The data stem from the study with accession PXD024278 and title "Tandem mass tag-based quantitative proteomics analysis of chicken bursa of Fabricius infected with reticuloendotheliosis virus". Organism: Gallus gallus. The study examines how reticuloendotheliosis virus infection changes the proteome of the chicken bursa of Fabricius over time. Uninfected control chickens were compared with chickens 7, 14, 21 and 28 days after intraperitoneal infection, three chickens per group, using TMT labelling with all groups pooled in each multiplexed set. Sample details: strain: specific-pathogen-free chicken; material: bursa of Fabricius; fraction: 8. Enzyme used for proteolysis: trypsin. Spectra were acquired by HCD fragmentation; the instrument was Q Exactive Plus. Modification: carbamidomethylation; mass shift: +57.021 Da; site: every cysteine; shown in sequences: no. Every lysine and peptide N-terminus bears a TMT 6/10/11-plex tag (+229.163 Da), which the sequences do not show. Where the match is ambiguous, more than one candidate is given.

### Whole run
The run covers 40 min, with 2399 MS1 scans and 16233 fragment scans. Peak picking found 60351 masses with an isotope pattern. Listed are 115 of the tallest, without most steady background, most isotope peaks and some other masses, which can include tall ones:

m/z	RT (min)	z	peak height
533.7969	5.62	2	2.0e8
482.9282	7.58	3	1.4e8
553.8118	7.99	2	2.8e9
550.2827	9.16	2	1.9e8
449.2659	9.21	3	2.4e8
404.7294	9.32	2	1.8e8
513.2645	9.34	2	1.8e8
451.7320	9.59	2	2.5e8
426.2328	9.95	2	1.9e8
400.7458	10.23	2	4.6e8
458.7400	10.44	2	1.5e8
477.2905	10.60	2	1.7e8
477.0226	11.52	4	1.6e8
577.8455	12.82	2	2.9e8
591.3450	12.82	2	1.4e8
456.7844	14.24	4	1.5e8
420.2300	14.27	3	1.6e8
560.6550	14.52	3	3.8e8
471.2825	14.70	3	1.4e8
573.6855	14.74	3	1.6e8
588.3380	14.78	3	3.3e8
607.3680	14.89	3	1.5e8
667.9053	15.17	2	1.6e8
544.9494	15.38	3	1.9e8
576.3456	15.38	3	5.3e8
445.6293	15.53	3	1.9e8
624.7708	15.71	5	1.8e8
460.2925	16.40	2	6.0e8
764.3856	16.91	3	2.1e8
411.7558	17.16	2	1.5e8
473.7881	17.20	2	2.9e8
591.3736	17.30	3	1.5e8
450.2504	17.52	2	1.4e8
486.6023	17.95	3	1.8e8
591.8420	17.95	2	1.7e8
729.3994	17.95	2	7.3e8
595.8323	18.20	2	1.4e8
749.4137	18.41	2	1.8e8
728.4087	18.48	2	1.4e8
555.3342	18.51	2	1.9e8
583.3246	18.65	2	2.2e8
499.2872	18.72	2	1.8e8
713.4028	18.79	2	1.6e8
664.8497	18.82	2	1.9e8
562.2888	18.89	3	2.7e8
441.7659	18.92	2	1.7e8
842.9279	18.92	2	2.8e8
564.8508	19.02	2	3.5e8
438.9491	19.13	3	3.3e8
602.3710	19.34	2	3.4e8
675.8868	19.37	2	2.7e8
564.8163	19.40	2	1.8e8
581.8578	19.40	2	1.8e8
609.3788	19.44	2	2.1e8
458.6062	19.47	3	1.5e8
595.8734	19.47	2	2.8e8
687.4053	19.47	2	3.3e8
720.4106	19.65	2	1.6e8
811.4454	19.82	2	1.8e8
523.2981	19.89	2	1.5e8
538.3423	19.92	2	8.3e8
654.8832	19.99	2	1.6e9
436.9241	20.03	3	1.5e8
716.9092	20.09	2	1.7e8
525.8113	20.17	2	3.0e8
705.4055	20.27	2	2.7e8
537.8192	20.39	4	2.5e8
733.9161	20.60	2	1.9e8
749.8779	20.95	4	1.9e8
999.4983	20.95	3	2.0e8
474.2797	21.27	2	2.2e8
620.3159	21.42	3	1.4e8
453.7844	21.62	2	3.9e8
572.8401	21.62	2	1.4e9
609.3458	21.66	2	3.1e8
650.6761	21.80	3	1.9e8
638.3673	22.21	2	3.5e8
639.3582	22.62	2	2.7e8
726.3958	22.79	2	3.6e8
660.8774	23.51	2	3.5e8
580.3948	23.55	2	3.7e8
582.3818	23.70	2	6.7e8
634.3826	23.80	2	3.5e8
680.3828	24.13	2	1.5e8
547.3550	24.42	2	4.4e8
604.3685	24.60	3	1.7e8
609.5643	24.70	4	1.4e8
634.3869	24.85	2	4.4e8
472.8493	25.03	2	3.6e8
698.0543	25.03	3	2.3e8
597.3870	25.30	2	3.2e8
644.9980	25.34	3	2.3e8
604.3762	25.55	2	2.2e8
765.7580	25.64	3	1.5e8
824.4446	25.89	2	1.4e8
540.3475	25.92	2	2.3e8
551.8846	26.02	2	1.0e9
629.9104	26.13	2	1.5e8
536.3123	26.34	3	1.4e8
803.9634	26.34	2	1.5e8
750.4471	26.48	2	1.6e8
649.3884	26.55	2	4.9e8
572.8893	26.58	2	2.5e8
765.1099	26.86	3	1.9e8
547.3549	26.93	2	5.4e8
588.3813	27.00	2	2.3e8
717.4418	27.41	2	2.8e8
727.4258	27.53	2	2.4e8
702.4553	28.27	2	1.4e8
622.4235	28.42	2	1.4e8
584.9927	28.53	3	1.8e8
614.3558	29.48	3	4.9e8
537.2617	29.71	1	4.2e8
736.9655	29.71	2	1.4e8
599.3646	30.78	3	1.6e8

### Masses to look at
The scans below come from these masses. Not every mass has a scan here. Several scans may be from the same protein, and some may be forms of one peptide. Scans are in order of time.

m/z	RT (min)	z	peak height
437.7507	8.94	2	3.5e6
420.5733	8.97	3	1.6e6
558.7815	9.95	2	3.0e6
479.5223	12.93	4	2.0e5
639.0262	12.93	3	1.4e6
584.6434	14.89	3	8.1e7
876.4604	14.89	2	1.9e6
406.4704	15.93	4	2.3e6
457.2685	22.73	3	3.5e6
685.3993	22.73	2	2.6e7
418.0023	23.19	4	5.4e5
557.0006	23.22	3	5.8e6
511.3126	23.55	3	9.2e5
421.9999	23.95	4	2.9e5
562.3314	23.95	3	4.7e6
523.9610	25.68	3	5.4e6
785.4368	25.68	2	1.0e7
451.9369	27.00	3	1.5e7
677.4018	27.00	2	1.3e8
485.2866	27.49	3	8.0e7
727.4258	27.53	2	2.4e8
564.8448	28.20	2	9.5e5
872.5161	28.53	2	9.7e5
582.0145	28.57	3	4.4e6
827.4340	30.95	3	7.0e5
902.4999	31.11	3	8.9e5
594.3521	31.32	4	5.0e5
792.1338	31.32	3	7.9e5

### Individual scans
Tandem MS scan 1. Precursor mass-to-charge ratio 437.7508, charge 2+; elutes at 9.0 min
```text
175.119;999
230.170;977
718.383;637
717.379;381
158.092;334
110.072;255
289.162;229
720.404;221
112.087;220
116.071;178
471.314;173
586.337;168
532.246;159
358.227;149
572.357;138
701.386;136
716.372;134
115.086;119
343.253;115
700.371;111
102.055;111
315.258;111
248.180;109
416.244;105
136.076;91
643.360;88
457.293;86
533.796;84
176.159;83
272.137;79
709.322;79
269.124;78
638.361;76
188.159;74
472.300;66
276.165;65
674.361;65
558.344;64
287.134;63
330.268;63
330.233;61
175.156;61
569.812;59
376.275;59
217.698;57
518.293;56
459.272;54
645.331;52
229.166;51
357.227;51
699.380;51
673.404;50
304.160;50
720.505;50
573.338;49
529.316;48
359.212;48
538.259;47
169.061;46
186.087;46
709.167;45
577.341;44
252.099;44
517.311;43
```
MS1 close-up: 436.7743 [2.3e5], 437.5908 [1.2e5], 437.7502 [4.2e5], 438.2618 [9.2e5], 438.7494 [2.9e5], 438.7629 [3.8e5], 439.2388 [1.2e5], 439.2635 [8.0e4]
Proposed peptide: unidentified

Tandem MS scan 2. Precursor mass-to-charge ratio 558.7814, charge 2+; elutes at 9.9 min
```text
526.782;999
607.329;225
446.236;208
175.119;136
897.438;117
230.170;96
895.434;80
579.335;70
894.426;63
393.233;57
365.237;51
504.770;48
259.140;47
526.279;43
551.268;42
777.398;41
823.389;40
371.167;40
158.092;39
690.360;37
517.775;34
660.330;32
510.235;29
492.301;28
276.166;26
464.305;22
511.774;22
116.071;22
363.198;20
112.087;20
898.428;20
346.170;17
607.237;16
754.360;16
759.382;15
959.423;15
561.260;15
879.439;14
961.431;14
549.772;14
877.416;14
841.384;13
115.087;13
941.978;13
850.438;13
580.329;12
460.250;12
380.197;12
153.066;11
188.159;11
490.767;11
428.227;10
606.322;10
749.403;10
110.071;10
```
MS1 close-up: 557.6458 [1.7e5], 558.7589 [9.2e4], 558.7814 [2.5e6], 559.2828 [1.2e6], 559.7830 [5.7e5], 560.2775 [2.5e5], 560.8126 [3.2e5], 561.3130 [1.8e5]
Proposed peptide: YVDM[Oxidation]STR
Chance of being right: 99%
Next best: none found
From: ATP synthase peripheral stalk subunit OSCP, mitochondrial (ATP5O, A0A8V0Y9X9)
Ions assigned:
immonium R-17: 112.087
y1-17: 158.092
y1: 175.119
tag ion: 230.170
y2-17: 259.140
y2: 276.166
y3-17: 346.170
y3: 363.198
a1: 365.237
b1: 393.233
y4-64: 446.236
a2: 464.305
b2: 492.301
y4: 510.235
precursor-64(2+): 526.782
precursor-18(2+): 549.772
y5-64: 561.260
a3: 579.335
b3: 607.329
y6-64: 660.330
b4-64: 690.360
b4: 754.360
b5-64: 777.398
b5-18: 823.389

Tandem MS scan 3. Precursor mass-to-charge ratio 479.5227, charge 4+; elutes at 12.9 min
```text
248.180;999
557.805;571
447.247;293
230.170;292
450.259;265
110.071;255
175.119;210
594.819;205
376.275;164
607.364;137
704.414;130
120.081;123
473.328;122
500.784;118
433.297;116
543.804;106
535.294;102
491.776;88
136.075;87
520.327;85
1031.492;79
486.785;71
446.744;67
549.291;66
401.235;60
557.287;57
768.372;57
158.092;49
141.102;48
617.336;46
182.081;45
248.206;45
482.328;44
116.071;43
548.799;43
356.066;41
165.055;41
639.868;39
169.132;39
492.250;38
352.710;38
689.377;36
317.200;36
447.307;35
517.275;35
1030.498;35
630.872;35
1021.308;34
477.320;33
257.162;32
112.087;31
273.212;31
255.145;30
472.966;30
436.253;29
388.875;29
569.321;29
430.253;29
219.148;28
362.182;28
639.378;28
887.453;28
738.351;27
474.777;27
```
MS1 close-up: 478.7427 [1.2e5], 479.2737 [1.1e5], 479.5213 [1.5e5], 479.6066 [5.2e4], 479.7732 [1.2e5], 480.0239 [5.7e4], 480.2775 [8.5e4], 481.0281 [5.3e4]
Proposed peptide: RIPSTDTNPPSSGK
Chance of being right: 99%
Next best: none found
From: RAB22A, member RAS oncogene family (RAB22A, A0A8V0YRV3)
Ions assigned:
immonium R-17: 112.087
tag ion: 230.170
y5(2+): 352.710
y1: 376.275
y6(2+): 401.235
y2: 433.297
b6(2+): 450.259
b2-17: 482.328
b7-18(2+): 491.776
b7(2+): 500.784
y3: 520.327
b8-18(2+): 548.799
b8-17(2+): 549.291
y9-18(2+): 557.287
b8(2+): 557.805
y4: 607.364
y5: 704.414

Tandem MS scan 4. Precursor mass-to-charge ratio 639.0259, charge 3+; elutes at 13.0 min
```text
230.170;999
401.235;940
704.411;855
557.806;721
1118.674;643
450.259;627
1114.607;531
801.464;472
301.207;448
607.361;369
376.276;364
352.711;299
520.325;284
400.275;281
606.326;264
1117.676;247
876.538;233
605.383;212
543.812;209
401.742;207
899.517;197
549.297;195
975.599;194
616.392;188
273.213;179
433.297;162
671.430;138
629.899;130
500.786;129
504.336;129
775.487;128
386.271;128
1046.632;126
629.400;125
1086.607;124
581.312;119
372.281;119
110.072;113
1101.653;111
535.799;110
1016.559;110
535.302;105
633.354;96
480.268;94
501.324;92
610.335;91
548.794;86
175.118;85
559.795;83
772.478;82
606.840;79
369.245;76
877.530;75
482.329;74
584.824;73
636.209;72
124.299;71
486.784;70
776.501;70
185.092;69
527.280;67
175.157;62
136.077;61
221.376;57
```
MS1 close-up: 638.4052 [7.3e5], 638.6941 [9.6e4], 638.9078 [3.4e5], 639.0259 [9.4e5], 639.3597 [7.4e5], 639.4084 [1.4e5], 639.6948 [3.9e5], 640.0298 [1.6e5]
The same neutral mass as scan 3, in a different charge state and at about the same time. Shared peaks include scan 3's b8(2+), y1, y2, y3, y4, y5, y5(2+) and y6(2+).
Proposed peptide: RIPSTDTNPPSSGK
Chance of being right: 99%
Next best: none found
From: RAB22A, member RAS oncogene family (RAB22A, A0A8V0YRV3)
Ions assigned:
internal PS: 185.092
tag ion: 230.170
y5(2+): 352.711
y1: 376.276
b1: 386.271
y6(2+): 401.235
y2: 433.297
b6(2+): 450.259
b2-17: 482.329
b7(2+): 500.786
y3: 520.325
b8-18(2+): 548.794
b8-17(2+): 549.297
b8(2+): 557.806
b9(2+): 606.326
y4: 607.361
precursor-17(3+): 633.354
y5: 704.411
y6: 801.464
b6: 899.517
y8: 1016.559
a8: 1086.607
b8: 1114.607

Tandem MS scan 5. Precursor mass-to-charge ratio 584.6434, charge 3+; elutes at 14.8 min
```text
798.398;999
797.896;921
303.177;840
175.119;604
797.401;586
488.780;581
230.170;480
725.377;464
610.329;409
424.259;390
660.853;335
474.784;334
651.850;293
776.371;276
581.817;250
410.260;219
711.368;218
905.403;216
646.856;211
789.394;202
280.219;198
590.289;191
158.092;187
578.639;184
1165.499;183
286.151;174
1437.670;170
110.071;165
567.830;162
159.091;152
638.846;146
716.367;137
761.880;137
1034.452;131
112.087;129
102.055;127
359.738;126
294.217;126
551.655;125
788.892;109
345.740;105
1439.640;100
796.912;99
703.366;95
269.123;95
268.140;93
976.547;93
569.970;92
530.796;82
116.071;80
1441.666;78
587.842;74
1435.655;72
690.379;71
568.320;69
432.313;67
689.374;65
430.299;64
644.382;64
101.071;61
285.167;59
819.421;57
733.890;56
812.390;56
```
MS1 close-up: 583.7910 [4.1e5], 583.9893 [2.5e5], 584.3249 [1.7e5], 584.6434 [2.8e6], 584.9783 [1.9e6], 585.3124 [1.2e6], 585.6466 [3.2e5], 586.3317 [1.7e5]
Proposed peptide: KMEEWGTEQR
Chance of being right: 99%
Next best: none found
From: Beta-galactoside-binding lectin (CG-1B, P07583)
Ions assigned:
immonium Q: 101.071
immonium E: 102.055
immonium R-17: 112.087
y1-17: 158.092
immonium W: 159.091
y1: 175.119
tag ion: 230.170
y2-18: 285.167
y2-17: 286.151
b1(2+): 294.217
y2: 303.177
b2(2+): 359.738
b3(2+): 424.259
b4(2+): 488.780
precursor-18(3+): 578.639
b5(2+): 581.817
y5: 590.289
b6(2+): 610.329
b7-18(2+): 651.850
b7(2+): 660.853
b8-18(2+): 716.367
b8(2+): 725.377
y6: 776.371
b9(2+): 789.394
y7: 905.403
b4: 976.547
y8: 1034.452
y9: 1165.499

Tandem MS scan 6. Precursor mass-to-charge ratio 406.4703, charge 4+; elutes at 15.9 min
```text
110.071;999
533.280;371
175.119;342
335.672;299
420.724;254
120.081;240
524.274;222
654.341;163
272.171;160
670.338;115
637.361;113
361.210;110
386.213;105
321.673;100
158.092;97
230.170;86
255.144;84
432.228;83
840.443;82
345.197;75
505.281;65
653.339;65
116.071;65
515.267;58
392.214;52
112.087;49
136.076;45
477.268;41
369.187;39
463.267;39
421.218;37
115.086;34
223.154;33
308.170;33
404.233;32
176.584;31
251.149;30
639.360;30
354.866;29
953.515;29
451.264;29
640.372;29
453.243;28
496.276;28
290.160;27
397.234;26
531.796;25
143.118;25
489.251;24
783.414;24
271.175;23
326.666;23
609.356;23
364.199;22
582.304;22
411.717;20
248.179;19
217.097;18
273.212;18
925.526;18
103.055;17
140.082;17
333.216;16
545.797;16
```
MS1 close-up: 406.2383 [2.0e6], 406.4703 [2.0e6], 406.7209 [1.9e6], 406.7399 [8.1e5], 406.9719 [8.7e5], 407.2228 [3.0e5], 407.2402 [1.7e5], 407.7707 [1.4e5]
Proposed peptide: DSTHLGLHFNPR
Chance of being right: 99%
Next best: none found
From: Beta-galactoside-binding lectin (CG-1B, P07583)
Ions assigned:
immonium H: 110.071
immonium R-17: 112.087
immonium F: 120.081
y1-17: 158.092
y1: 175.119
internal HL-28: 223.154
tag ion: 230.170
internal HL: 251.149
y2-17: 255.144
y2: 272.171
internal HLG: 308.170
b4-18(2+): 326.666
b4(2+): 335.672
b1: 345.197
b8(3+): 364.199
y3-17: 369.187
y3: 386.213
b5(2+): 392.214
a2: 404.233
b6-18(2+): 411.717
b6(2+): 420.724
b2: 432.228
b7(2+): 477.268
a3: 505.281
b3-18: 515.267
b3: 533.280
b8(2+): 545.797
b4: 670.338
b5: 783.414
b6: 840.443
a7: 925.526
b7: 953.515

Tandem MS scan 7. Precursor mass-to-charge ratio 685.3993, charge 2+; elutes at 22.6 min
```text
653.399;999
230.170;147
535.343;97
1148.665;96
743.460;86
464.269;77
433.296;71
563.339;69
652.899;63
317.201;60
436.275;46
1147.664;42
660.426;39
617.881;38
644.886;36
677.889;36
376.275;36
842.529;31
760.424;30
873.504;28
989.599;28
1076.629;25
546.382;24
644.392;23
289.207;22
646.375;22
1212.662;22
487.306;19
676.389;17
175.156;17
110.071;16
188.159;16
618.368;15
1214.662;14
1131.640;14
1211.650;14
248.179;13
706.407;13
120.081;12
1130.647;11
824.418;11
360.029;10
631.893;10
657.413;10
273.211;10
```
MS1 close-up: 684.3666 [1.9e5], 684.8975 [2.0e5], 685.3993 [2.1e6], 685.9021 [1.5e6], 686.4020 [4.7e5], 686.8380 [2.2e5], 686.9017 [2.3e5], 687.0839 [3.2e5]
Proposed peptide: SFVM[Oxidation]NLGK
Chance of being right: 99%
Next best: none found
From: Beta-galactoside-binding lectin (CG-1B, P07583)
Ions assigned:
immonium F: 120.081
tag ion: 230.170
a1: 289.207
b1: 317.201
y1: 376.275
y2: 433.296
a2: 436.275
b2: 464.269
a3: 535.343
y3: 546.382
b3: 563.339
b4-64: 646.375
precursor-64(2+): 653.399
y4: 660.426
precursor-18(2+): 676.389
y5-64: 743.460
b5: 824.418
y6-64: 842.529
b6-64: 873.504
y7-64: 989.599

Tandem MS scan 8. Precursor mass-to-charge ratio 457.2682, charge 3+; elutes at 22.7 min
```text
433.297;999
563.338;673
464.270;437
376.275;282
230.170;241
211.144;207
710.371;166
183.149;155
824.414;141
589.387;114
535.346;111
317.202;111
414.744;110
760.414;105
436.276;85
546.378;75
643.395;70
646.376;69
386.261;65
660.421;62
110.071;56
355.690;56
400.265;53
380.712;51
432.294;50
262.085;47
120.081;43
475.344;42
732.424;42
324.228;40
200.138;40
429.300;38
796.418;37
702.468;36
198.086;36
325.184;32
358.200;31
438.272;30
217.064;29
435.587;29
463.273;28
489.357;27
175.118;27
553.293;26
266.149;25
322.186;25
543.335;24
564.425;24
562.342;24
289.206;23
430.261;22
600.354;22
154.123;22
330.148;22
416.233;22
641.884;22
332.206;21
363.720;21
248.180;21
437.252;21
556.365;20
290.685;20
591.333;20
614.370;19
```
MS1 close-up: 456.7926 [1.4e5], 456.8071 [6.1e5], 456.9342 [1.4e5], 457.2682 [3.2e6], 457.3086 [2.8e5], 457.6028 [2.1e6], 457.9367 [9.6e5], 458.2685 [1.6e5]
The same neutral mass as scan 7, in a different charge state and at about the same time. The peaks in common include scan 7's b1, b2, b3, b5, y1, y2, y3 and y4.
Proposed peptide: SFVM[Oxidation]NLGK
Chance of being right: 99%
Next best: none found
From: Beta-galactoside-binding lectin (CG-1B, P07583)
Ions assigned:
immonium F: 120.081
tag ion: 230.170
internal M[Oxidation]N: 262.085
a1: 289.206
b1: 317.202
y1: 376.275
y2: 433.297
a2: 436.276
b2: 464.270
a3: 535.346
y3: 546.378
b3: 563.338
y4-17: 643.395
b4-64: 646.376
y4: 660.421
b4: 710.371
b5-64: 760.414
a5: 796.418
b5: 824.414

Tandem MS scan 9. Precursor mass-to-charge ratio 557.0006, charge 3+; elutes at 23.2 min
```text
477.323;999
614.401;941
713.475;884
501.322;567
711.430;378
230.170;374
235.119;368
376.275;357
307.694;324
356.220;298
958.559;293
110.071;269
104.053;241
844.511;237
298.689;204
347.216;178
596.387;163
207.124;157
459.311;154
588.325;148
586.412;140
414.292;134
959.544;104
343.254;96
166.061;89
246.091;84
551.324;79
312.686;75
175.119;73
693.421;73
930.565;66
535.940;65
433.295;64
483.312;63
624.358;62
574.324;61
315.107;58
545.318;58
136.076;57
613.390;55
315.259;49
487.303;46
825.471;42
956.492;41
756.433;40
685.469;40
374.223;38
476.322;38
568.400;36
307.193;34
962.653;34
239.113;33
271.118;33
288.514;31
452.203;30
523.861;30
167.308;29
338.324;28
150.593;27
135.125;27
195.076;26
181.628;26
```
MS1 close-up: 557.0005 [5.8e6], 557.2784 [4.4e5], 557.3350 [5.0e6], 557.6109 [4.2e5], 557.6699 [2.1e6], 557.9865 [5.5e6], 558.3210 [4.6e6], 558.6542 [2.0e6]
Proposed peptide: LASIVMNPHTK
Chance of being right: 99%
Next best: none found
From: ATP synthase peripheral stalk subunit OSCP, mitochondrial (ATP5O, A0A8V0Y9X9)
Ions assigned:
immonium M: 104.053
immonium H: 110.071
internal PH-28: 207.124
tag ion: 230.170
internal PH: 235.119
internal HT: 239.113
internal MN: 246.091
y3-18(2+): 298.689
y3(2+): 307.694
a1: 315.259
b1: 343.254
y4-18(2+): 347.216
y4(2+): 356.220
y1: 376.275
b2: 414.292
y2-18: 459.311
y2: 477.323
b3-18: 483.312
b3: 501.322
precursor-17(3+): 551.324
a4: 586.412
b9-17(2+): 588.325
b4: 614.401
y4-18: 693.421
y4: 711.430
b5: 713.475
y5: 825.471
b6: 844.511
a7: 930.565
b7: 958.559

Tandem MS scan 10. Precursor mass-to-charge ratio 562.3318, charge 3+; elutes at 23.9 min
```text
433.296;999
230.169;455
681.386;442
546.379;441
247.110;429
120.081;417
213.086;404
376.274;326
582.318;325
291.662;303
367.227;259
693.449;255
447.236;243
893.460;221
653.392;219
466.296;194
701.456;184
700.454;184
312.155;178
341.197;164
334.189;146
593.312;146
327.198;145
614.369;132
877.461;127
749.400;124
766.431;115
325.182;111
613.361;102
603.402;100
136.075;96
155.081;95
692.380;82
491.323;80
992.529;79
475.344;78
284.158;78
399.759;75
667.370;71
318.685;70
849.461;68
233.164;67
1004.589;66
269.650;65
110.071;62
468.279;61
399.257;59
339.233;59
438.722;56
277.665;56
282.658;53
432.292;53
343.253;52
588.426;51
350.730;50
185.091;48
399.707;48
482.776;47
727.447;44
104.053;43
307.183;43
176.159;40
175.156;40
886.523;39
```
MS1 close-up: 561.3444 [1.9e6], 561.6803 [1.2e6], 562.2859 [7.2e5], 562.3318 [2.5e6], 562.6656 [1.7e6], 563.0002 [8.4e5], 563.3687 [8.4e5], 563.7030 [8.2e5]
Proposed peptide: HTNVPDVFLGK
Chance of being right: 99%
Next best: none found
From: Vitamin D-binding protein (GC, A0A8V0XCT6)
Ions assigned:
immonium H: 110.071
immonium F: 120.081
internal PD-28: 185.091
internal PD: 213.086
tag ion: 230.169
b3-18(2+): 282.658
b3(2+): 291.662
internal VPD: 312.155
a1: 339.233
b4(2+): 341.197
b1: 367.227
y1: 376.274
y2: 433.296
b6-17(2+): 438.722
b6(2+): 447.236
b2: 468.279
y3: 546.379
b3: 582.318
a4: 653.392
b4: 681.386
y4: 693.449
b6: 893.460
b7: 992.529
y7: 1004.589

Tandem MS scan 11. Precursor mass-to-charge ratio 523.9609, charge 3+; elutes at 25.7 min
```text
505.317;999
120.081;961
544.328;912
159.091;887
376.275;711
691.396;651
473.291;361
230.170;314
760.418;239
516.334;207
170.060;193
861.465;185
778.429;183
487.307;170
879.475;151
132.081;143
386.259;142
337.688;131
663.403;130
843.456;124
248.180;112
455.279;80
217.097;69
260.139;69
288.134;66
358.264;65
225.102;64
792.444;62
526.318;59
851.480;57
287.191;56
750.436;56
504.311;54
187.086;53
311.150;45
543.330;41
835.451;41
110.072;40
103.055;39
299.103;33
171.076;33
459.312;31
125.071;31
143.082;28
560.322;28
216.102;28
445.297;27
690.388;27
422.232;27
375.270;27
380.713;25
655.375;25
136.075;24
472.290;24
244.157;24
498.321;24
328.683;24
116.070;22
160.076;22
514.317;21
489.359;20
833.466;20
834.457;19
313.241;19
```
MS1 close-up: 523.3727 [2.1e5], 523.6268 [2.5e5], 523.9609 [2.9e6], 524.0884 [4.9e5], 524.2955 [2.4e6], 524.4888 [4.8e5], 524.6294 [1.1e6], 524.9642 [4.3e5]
Proposed peptide: GVSAFSTWEK
Chance of being right: 99%
Next best: none found
From: Transcription elongation regulator 1 (TCERG1, A0A8V0YLI3)
Ions assigned:
immonium F: 120.081
immonium W: 159.091
tag ion: 230.170
y2-18(2+): 244.157
internal TW-28: 260.139
b1: 287.191
internal TW: 288.134
y3-17(2+): 337.688
a2: 358.264
y1: 376.275
b2: 386.259
a3: 445.297
b3-18: 455.279
b3: 473.291
y2-18: 487.307
y2: 505.317
a4: 516.334
b4-18: 526.318
b4: 544.328
a5: 663.403
b5: 691.396
a6: 750.436
b6-18: 760.418
b6: 778.429
y4: 792.444
a7: 851.480
b7-18: 861.465
b7: 879.475

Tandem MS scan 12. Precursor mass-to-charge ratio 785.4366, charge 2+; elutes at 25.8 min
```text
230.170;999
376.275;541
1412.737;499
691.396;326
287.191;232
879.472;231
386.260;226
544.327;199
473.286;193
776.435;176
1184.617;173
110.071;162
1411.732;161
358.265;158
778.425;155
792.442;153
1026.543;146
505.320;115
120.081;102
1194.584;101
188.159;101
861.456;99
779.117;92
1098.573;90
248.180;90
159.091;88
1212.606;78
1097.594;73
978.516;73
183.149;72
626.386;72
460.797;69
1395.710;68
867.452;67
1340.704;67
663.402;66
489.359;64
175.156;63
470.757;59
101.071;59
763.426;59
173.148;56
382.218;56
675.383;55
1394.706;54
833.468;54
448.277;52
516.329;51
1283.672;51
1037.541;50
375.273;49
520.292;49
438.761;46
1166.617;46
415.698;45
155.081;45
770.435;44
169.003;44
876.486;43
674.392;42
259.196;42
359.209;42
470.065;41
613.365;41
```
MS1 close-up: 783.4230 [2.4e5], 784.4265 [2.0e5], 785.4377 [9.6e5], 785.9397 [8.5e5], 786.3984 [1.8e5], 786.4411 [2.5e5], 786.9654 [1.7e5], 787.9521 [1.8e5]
Same neutral mass as scan 11, at another charge and at about the same time. The peaks in common include that scan's b3, b4, b5, b6, b7, y1, y2 and y4.
Proposed peptide: GVSAFSTWEK
Chance of being right: 99%
Next best: none found
From: Transcription elongation regulator 1 (TCERG1, A0A8V0YLI3)
Ions assigned:
immonium F: 120.081
immonium W: 159.091
tag ion: 230.170
a1: 259.196
b1: 287.191
a2: 358.265
y1: 376.275
b2: 386.260
b3: 473.286
y2: 505.320
a4: 516.329
b4: 544.327
a5: 663.402
b5: 691.396
precursor-18(2+): 776.435
b6: 778.425
y4: 792.442
b7-18: 861.456
b7: 879.472
y6: 1026.543
y7: 1097.594
y8-18: 1166.617
y8: 1184.617
b9: 1194.584
y9: 1283.672

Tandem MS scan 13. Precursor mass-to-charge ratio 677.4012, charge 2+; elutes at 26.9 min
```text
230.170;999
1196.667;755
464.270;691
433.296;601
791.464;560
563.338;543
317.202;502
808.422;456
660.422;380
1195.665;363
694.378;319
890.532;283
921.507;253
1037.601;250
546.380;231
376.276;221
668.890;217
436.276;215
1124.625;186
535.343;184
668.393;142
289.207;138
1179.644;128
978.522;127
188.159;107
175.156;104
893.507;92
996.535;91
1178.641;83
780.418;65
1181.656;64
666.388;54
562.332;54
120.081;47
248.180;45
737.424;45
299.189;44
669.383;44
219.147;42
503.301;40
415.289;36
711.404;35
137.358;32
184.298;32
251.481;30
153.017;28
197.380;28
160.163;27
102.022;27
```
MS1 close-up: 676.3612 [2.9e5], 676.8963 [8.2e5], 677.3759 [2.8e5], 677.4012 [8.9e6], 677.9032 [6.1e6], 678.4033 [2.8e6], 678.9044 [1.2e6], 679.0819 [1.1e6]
Against scan 8, the neutral mass is about 15.99 Da lighter. Recurring here: scan 8's b1, b2, b3, y1, y2, y3 and y4. Shifted by that mass: that scan's b4 to 694.378, b5 to 808.422.
Proposed peptide: SFVMNLGK
Chance of being right: 99%
Next best: none found
From: Beta-galactoside-binding lectin (CG-1B, P07583)
Ions assigned:
immonium F: 120.081
tag ion: 230.170
a1: 289.207
b1: 317.202
y1: 376.276
y2-18: 415.289
y2: 433.296
a2: 436.276
b2: 464.270
a3: 535.343
y3: 546.380
b3: 563.338
y4: 660.422
a4: 666.388
precursor-18(2+): 668.393
precursor-17(2+): 668.890
b4: 694.378
y5: 791.464
b5: 808.422
y6: 890.532
a6: 893.507
b6: 921.507
b7: 978.522
y7: 1037.601

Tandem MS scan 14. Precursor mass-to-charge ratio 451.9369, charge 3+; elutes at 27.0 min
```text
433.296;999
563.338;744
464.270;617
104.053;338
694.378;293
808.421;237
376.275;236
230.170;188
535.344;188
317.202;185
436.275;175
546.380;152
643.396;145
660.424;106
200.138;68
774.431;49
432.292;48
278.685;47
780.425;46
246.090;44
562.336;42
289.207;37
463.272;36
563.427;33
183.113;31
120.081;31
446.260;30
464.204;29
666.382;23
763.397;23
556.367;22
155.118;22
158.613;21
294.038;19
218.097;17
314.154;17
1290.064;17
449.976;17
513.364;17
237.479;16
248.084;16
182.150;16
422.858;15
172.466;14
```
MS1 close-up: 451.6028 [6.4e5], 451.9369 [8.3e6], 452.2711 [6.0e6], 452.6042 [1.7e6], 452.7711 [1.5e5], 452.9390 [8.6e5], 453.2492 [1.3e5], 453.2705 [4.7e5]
Same neutral mass as scan 13, at another charge and at about the same time. Shared peaks include scan 13's b2, b3, b4, b5, y1, y2, y3 and y4.
Proposed peptide: SFVMNLGK
Chance of being right: 99%
Next best: none found
From: Beta-galactoside-binding lectin (CG-1B, P07583)
Ions assigned:
immonium M: 104.053
immonium F: 120.081
internal MN-28: 218.097
tag ion: 230.170
internal MN: 246.090
a1: 289.207
b1: 317.202
y1: 376.275
y2: 433.296
a2: 436.275
precursor-17(3+): 446.260
b2: 464.270
a3: 535.344
y3: 546.380
b3: 563.338
y4-17: 643.396
y4: 660.424
a4: 666.382
b4: 694.378
y5-17: 774.431
a5: 780.425
b5: 808.421

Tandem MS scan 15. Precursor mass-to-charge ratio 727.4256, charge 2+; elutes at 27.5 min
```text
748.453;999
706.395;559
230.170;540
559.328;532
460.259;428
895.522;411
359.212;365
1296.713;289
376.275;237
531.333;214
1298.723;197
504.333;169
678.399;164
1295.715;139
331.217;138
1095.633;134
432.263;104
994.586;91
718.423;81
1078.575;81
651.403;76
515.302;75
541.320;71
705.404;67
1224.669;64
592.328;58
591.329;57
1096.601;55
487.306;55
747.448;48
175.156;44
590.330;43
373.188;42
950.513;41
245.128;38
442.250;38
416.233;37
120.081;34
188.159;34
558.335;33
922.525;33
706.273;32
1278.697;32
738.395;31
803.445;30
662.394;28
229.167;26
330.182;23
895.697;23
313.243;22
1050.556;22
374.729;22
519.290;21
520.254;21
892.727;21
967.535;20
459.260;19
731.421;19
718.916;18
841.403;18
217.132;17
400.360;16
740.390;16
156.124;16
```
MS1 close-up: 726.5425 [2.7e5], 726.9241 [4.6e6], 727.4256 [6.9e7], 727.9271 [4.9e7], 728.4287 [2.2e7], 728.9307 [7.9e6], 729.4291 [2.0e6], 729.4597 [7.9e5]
Proposed peptide: ETVFPFQK
Chance of being right: 99%
Next best: none found
From: Beta-galactoside-binding lectin (CG-1B, P07583)
Ions assigned:
immonium F: 120.081
internal FP-28: 217.132
tag ion: 230.170
internal FP: 245.128
a1: 331.217
b1: 359.212
internal PFQ: 373.188
y4(2+): 374.729
y1: 376.275
a2: 432.263
b2-18: 442.250
b2: 460.259
y2-17: 487.306
y2: 504.333
internal FPFQ: 520.254
a3: 531.333
b3-18: 541.320
b3: 559.328
y3: 651.403
a4: 678.399
b4: 706.395
precursor-18(2+): 718.423
precursor-17(2+): 718.916
y4-17: 731.421
y4: 748.453
b5: 803.445
y5: 895.522
a6: 922.525
b6: 950.513
y6: 994.586
b7: 1078.575
y7: 1095.633

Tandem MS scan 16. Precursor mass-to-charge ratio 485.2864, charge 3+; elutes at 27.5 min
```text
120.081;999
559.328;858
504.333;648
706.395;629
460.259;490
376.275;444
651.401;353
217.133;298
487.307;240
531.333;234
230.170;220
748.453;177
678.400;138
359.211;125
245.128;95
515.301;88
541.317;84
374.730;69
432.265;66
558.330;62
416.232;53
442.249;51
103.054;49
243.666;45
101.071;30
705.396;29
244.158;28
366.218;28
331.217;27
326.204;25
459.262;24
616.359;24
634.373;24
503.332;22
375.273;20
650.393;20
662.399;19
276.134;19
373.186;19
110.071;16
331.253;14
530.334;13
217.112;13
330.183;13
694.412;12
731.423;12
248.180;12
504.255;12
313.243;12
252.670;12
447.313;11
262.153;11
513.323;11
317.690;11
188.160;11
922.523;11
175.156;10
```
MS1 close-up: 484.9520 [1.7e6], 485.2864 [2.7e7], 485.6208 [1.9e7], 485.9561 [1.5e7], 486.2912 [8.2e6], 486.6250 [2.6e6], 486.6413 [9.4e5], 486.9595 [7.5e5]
The same neutral mass as scan 15, at another charge and at about the same time. Recurring here: scan 15's b2, b3, b4, y1, y2, y3, y4 and y4(2+).
Proposed peptide: ETVFPFQK
Chance of being right: 99%
Next best: none found
From: Beta-galactoside-binding lectin (CG-1B, P07583)
Ions assigned:
immonium Q: 101.071
immonium F: 120.081
internal FP-28: 217.133
tag ion: 230.170
y2-17(2+): 244.158
internal FP: 245.128
y2(2+): 252.670
internal FQ: 276.134
y3-17(2+): 317.690
y3(2+): 326.204
a1: 331.217
b1: 359.211
y4-17(2+): 366.218
internal PFQ: 373.186
y4(2+): 374.730
y1: 376.275
a2: 432.265
b2-18: 442.249
b2: 460.259
y2-17: 487.307
y2: 504.333
a3: 531.333
b3-18: 541.317
b3: 559.328
y3-17: 634.373
y3: 651.401
a4: 678.400
b4: 706.395
y4-17: 731.423
y4: 748.453

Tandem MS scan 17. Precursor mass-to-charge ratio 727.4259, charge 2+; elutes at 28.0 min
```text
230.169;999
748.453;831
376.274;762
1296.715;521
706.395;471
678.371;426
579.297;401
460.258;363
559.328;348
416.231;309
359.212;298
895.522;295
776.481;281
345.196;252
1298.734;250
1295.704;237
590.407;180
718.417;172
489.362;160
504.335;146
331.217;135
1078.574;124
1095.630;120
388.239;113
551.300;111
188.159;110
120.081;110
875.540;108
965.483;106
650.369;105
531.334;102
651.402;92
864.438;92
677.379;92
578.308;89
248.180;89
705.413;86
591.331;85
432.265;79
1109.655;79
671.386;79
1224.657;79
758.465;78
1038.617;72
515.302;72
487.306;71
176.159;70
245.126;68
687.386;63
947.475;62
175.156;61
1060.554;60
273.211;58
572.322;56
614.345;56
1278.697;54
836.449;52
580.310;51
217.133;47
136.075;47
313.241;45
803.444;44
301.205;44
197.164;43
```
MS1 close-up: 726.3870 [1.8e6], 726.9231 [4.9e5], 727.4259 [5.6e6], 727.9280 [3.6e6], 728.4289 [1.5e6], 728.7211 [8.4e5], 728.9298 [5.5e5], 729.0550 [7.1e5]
The same neutral mass as scan 16, in a different charge state. Shared peaks include scan 16's b1, b2, b3, b4, y1, y2, y3 and y4.
Proposed peptide: ETVFPFQK
Chance of being right: 99%
Next best: none found
From: Beta-galactoside-binding lectin (CG-1B, P07583)
Ions assigned:
immonium F: 120.081
internal FP-28: 217.133
tag ion: 230.169
internal FP: 245.126
a1: 331.217
b1: 359.212
y1: 376.274
a2: 432.265
b2: 460.258
y2-17: 487.306
y2: 504.335
a3: 531.334
b3: 559.328
y3: 651.402
b4: 706.395
precursor-18(2+): 718.417
y4: 748.453
b5: 803.444
y5: 895.522
b7-18: 1060.554
b7: 1078.574
y7: 1095.630

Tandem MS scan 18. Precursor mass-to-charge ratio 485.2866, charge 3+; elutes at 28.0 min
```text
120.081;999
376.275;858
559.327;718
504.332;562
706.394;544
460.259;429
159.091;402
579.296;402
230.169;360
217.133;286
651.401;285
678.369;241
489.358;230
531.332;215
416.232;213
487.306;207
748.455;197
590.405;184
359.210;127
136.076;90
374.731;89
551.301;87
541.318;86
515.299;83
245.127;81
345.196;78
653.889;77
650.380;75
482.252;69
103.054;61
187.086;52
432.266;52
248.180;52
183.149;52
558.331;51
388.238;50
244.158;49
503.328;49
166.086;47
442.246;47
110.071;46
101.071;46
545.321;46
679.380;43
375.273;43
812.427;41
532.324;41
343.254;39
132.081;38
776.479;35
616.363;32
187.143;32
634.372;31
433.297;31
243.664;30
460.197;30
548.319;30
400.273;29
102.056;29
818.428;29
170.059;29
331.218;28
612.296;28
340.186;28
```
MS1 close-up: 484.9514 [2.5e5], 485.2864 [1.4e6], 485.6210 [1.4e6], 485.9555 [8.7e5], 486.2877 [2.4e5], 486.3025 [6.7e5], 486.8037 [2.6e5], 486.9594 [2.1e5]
The same precursor as scan 16. Shared peaks include that scan's b2, b3, b4, y1, y2, y3, y4 and y4(2+).
Proposed peptide: ETVFPFQK
Chance of being right: 99%
Next best: none found
From: Beta-galactoside-binding lectin (CG-1B, P07583)
Ions assigned:
immonium Q: 101.071
immonium E: 102.056
immonium F: 120.081
internal FP-28: 217.133
tag ion: 230.169
y2-17(2+): 244.158
internal FP: 245.127
a1: 331.218
b1: 359.210
y4(2+): 374.731
y1: 376.275
a2: 432.266
b2-18: 442.246
b2: 460.259
y2-17: 487.306
y2: 504.332
a3: 531.332
b3-18: 541.318
y7(2+): 548.319
b3: 559.327
y3-17: 634.372
y3: 651.401
b4: 706.394
y4: 748.455

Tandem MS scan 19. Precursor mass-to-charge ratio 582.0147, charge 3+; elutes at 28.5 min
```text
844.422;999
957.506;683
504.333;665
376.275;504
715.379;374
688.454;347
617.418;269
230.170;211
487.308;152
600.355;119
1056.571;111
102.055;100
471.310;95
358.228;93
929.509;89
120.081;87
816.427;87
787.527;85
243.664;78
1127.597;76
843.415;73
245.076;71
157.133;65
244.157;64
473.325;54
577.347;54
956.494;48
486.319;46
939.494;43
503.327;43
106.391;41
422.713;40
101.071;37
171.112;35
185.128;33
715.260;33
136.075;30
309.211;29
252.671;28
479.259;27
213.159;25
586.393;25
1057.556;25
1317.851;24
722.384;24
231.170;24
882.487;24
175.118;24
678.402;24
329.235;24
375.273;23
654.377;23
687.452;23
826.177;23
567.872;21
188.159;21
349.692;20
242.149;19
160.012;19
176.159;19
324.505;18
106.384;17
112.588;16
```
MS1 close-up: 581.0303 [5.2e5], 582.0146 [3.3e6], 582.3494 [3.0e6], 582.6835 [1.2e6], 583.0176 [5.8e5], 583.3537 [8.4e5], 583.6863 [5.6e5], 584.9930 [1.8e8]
Proposed peptide: QLEDELVALQK
Chance of being right: 99%
Next best: none found
From: a variant or close relative of Tropomyosin beta chain (TPM2, P19352)
Ions assigned:
immonium Q: 101.071
immonium E: 102.055
internal AL-28: 157.133
internal VA: 171.112
internal AL: 185.128
internal LV: 213.159
tag ion: 230.170
internal LQ: 242.149
y2-17(2+): 244.157
internal ED: 245.076
y2(2+): 252.671
y3(2+): 309.211
b1: 358.228
y1: 376.275
b2: 471.310
y2-18: 486.319
y2-17: 487.308
y2: 504.333
b3: 600.355
y3: 617.418
y4: 688.454
b4: 715.379
y5: 787.527
a5: 816.427
b5: 844.422
a6: 929.509
b6-18: 939.494
b6: 957.506
b7: 1056.571

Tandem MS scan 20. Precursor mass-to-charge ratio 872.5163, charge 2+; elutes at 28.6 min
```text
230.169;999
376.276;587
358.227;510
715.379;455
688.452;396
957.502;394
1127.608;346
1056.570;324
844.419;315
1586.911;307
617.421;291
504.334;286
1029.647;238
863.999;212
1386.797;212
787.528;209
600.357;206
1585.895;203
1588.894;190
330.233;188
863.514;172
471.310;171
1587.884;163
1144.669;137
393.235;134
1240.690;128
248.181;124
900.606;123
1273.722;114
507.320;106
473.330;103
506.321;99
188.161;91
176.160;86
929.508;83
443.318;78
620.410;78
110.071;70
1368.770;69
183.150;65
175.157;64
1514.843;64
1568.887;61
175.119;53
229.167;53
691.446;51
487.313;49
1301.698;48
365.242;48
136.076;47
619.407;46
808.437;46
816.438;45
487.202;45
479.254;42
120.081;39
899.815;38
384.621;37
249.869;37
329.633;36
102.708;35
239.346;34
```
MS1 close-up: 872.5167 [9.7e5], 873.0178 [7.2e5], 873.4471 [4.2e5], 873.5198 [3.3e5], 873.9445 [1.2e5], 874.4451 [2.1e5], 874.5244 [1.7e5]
Same neutral mass as scan 19, in a different charge state and at about the same time. Shared peaks include that scan's b5, b6, b7, y1, y2, y3, y4 and y5.
Proposed peptide: QLEDELVALQK
Chance of being right: 99%
Next best: none found
From: a variant or close relative of Tropomyosin beta chain (TPM2, P19352)
Ions assigned:
tag ion: 230.169
a1: 330.233
b1: 358.227
y1: 376.276
a2: 443.318
b2: 471.310
internal LEDE: 487.202
y2-17: 487.313
y2: 504.334
y7-18(2+): 506.321
b3: 600.357
y3: 617.421
y4: 688.452
b4: 715.379
y5: 787.528
b5: 844.419
precursor-18(2+): 863.514
precursor-17(2+): 863.999
y6: 900.606
a6: 929.508
b6: 957.502
y7: 1029.647
b7: 1056.570
b8: 1127.608
y8: 1144.669
b9: 1240.690
y9: 1273.722
b10: 1368.770
y10: 1386.797

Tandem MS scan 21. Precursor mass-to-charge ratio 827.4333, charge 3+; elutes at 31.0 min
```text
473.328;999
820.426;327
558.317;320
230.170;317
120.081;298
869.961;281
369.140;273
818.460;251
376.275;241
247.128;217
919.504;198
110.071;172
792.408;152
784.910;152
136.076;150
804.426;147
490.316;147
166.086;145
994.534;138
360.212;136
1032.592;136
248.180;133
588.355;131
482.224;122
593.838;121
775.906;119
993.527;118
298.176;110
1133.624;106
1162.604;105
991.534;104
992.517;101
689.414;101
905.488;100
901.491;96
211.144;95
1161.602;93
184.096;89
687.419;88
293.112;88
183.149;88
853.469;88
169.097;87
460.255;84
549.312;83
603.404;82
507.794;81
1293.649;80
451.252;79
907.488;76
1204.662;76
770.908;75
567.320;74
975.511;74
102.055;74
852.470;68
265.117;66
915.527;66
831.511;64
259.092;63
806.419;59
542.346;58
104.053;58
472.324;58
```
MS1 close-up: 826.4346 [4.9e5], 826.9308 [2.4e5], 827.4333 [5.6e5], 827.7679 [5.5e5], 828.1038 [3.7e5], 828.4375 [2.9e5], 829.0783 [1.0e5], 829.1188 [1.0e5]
Proposed peptide: no peptide assigned

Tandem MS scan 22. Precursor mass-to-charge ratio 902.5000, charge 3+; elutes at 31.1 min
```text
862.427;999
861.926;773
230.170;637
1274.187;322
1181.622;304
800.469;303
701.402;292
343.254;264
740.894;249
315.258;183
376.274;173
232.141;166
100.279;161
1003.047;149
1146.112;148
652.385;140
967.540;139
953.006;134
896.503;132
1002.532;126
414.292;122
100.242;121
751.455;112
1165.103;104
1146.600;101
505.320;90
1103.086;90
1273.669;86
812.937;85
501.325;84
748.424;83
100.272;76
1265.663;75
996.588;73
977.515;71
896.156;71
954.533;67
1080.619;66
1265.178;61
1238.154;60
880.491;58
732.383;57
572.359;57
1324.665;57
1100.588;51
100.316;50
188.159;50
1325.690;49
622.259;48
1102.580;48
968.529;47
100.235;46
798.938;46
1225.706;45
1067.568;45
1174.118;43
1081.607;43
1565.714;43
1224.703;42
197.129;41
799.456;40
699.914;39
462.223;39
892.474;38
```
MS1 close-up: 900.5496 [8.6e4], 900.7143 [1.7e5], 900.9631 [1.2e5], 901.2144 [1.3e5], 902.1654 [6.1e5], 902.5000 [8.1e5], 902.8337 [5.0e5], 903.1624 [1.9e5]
Proposed peptide: IASAEVPVIDRDELSEVFEK with an M+1 precursor
Chance of being right: 99%
Next best: none found
From: Neurabin-1 (PPP1R19L, A0A8V0ZMJ8)
Ions assigned:
internal VP: 197.129
tag ion: 230.170
a1: 315.258
b1: 343.254
y1: 376.274
b2: 414.292
b3: 501.325
y2: 505.320
b4: 572.359
y3: 652.385
b5: 701.402
y10-17(2+): 732.383
y10(2+): 740.894
b12(2+): 748.424
y4: 751.455
b6: 800.469
b13(2+): 812.937
y5: 880.491
precursor-18(3+): 896.156
precursor-17(3+): 896.503
y14(2+): 953.006
y6: 967.540
b16-18(2+): 968.529
b16(2+): 977.515
b8: 996.588
y15(2+): 1002.532
y7: 1080.619
b18(2+): 1100.588
y17(2+): 1102.580
y17(2+)+i: 1103.086
y18(2+): 1146.112
b19(2+): 1165.103
y19(2+): 1181.622
b10: 1224.703
b10+i: 1225.706
y9: 1324.665

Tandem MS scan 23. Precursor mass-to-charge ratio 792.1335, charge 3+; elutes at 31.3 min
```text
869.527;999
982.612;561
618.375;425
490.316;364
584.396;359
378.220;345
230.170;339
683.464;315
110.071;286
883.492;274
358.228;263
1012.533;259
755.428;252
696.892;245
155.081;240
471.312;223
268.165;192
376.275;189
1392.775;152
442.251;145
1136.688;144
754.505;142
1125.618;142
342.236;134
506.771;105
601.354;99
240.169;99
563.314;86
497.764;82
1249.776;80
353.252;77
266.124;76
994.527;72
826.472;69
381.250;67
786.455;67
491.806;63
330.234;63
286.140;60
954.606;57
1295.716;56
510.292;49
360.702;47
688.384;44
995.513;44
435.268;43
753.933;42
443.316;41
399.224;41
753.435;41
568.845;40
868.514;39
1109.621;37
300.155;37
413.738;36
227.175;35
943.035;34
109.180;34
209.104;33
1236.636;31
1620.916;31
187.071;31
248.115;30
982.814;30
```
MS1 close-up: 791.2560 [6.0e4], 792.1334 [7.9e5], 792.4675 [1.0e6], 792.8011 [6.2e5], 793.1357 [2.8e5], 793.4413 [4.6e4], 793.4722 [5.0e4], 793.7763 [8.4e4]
Proposed peptide: QILVADLPGLIEGAHQNK
Chance of being right: 99%
Next best: none found
From: GTP-binding protein 10 (GTPBP10, A0A8V0XDK6)
Ions assigned:
immonium H: 110.071
internal PG: 155.081
internal AD: 187.071
internal AH: 209.104
internal IL: 227.175
tag ion: 230.170
internal HQ: 266.124
internal LPG: 268.165
internal VAD: 286.140
internal ADL: 300.155
a1: 330.234
b1: 358.228
y1: 376.275
y4(2+): 378.220
internal LPGL: 381.250
internal LVAD: 399.224
y5(2+): 413.738
y6(2+): 442.251
a2: 443.316
b2: 471.312
y2: 490.316
y7-18(2+): 497.764
y7(2+): 506.771
internal PGLIE: 510.292
y8(2+): 563.314
b3: 584.396
y3-17: 601.354
y3: 618.375
b4: 683.464
y11-17(2+): 688.384
y11(2+): 696.892
y12(2+): 753.435
y12(2+)+i: 753.933
b5: 754.505
y4: 755.428
precursor-17(3+): 786.455
y5: 826.472
b6: 869.527
y6: 883.492
b16(2+): 943.035
b7: 982.612
y7-18: 994.527
y7-17: 995.513
y7: 1012.533
y8: 1125.618
b9: 1136.688
b10: 1249.776
y10: 1295.716
y11: 1392.775

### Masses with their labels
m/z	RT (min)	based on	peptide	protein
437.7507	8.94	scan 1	no label	-
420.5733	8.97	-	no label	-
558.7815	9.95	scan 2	YVDM[Oxidation]STR	ATP5O
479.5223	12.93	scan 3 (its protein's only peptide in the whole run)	RIPSTDTNPPSSGK	RAB22A (rests on one peptide)
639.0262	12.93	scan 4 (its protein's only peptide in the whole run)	RIPSTDTNPPSSGK	RAB22A (rests on one peptide)
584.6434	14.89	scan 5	KMEEWGTEQR	CG-1B
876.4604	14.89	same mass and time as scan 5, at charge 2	KMEEWGTEQR	CG-1B
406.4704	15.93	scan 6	DSTHLGLHFNPR	CG-1B
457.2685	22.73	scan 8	SFVM[Oxidation]NLGK	CG-1B
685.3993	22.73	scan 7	SFVM[Oxidation]NLGK	CG-1B
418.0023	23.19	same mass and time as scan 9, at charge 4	LASIVMNPHTK	ATP5O
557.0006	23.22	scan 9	LASIVMNPHTK	ATP5O
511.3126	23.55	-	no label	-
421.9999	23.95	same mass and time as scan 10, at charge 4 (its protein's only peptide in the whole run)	HTNVPDVFLGK	Vitamin D-binding protein (A0A8V0XCT6) (rests on one peptide)
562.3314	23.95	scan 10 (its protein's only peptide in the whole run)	HTNVPDVFLGK	Vitamin D-binding protein (A0A8V0XCT6) (rests on one peptide)
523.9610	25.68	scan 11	GVSAFSTWEK	TCERG1
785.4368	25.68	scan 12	GVSAFSTWEK	TCERG1
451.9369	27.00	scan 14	SFVMNLGK	CG-1B
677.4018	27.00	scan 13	SFVMNLGK	CG-1B
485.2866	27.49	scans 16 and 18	ETVFPFQK	CG-1B
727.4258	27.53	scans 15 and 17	ETVFPFQK	CG-1B
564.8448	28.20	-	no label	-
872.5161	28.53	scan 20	QLEDELVALQK	a variant or close relative of TPM2
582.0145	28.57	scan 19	QLEDELVALQK	a variant or close relative of TPM2
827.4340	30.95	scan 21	no label	-
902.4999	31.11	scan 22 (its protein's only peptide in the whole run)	IASAEVPVIDRDELSEVFEK with an M+1 precursor	PPP1R19L (rests on one peptide)
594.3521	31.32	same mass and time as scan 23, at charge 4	QILVADLPGLIEGAHQNK	GTPBP10
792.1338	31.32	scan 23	QILVADLPGLIEGAHQNK	GTPBP10

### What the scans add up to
- Scans 2 and 9: 2 peptides of ATP synthase peripheral stalk subunit OSCP, mitochondrial (ATP5O, A0A8V0Y9X9). These scans cover residues 100-110 and 219-225 of its 239 residues.
- Scans 5, 6, 7, 8, 13, 14, 15, 16, 17 and 18: 4 peptides of Beta-galactoside-binding lectin (CG-1B, P07583). These scans cover residues 31-50 and 66-83 of its 135 residues.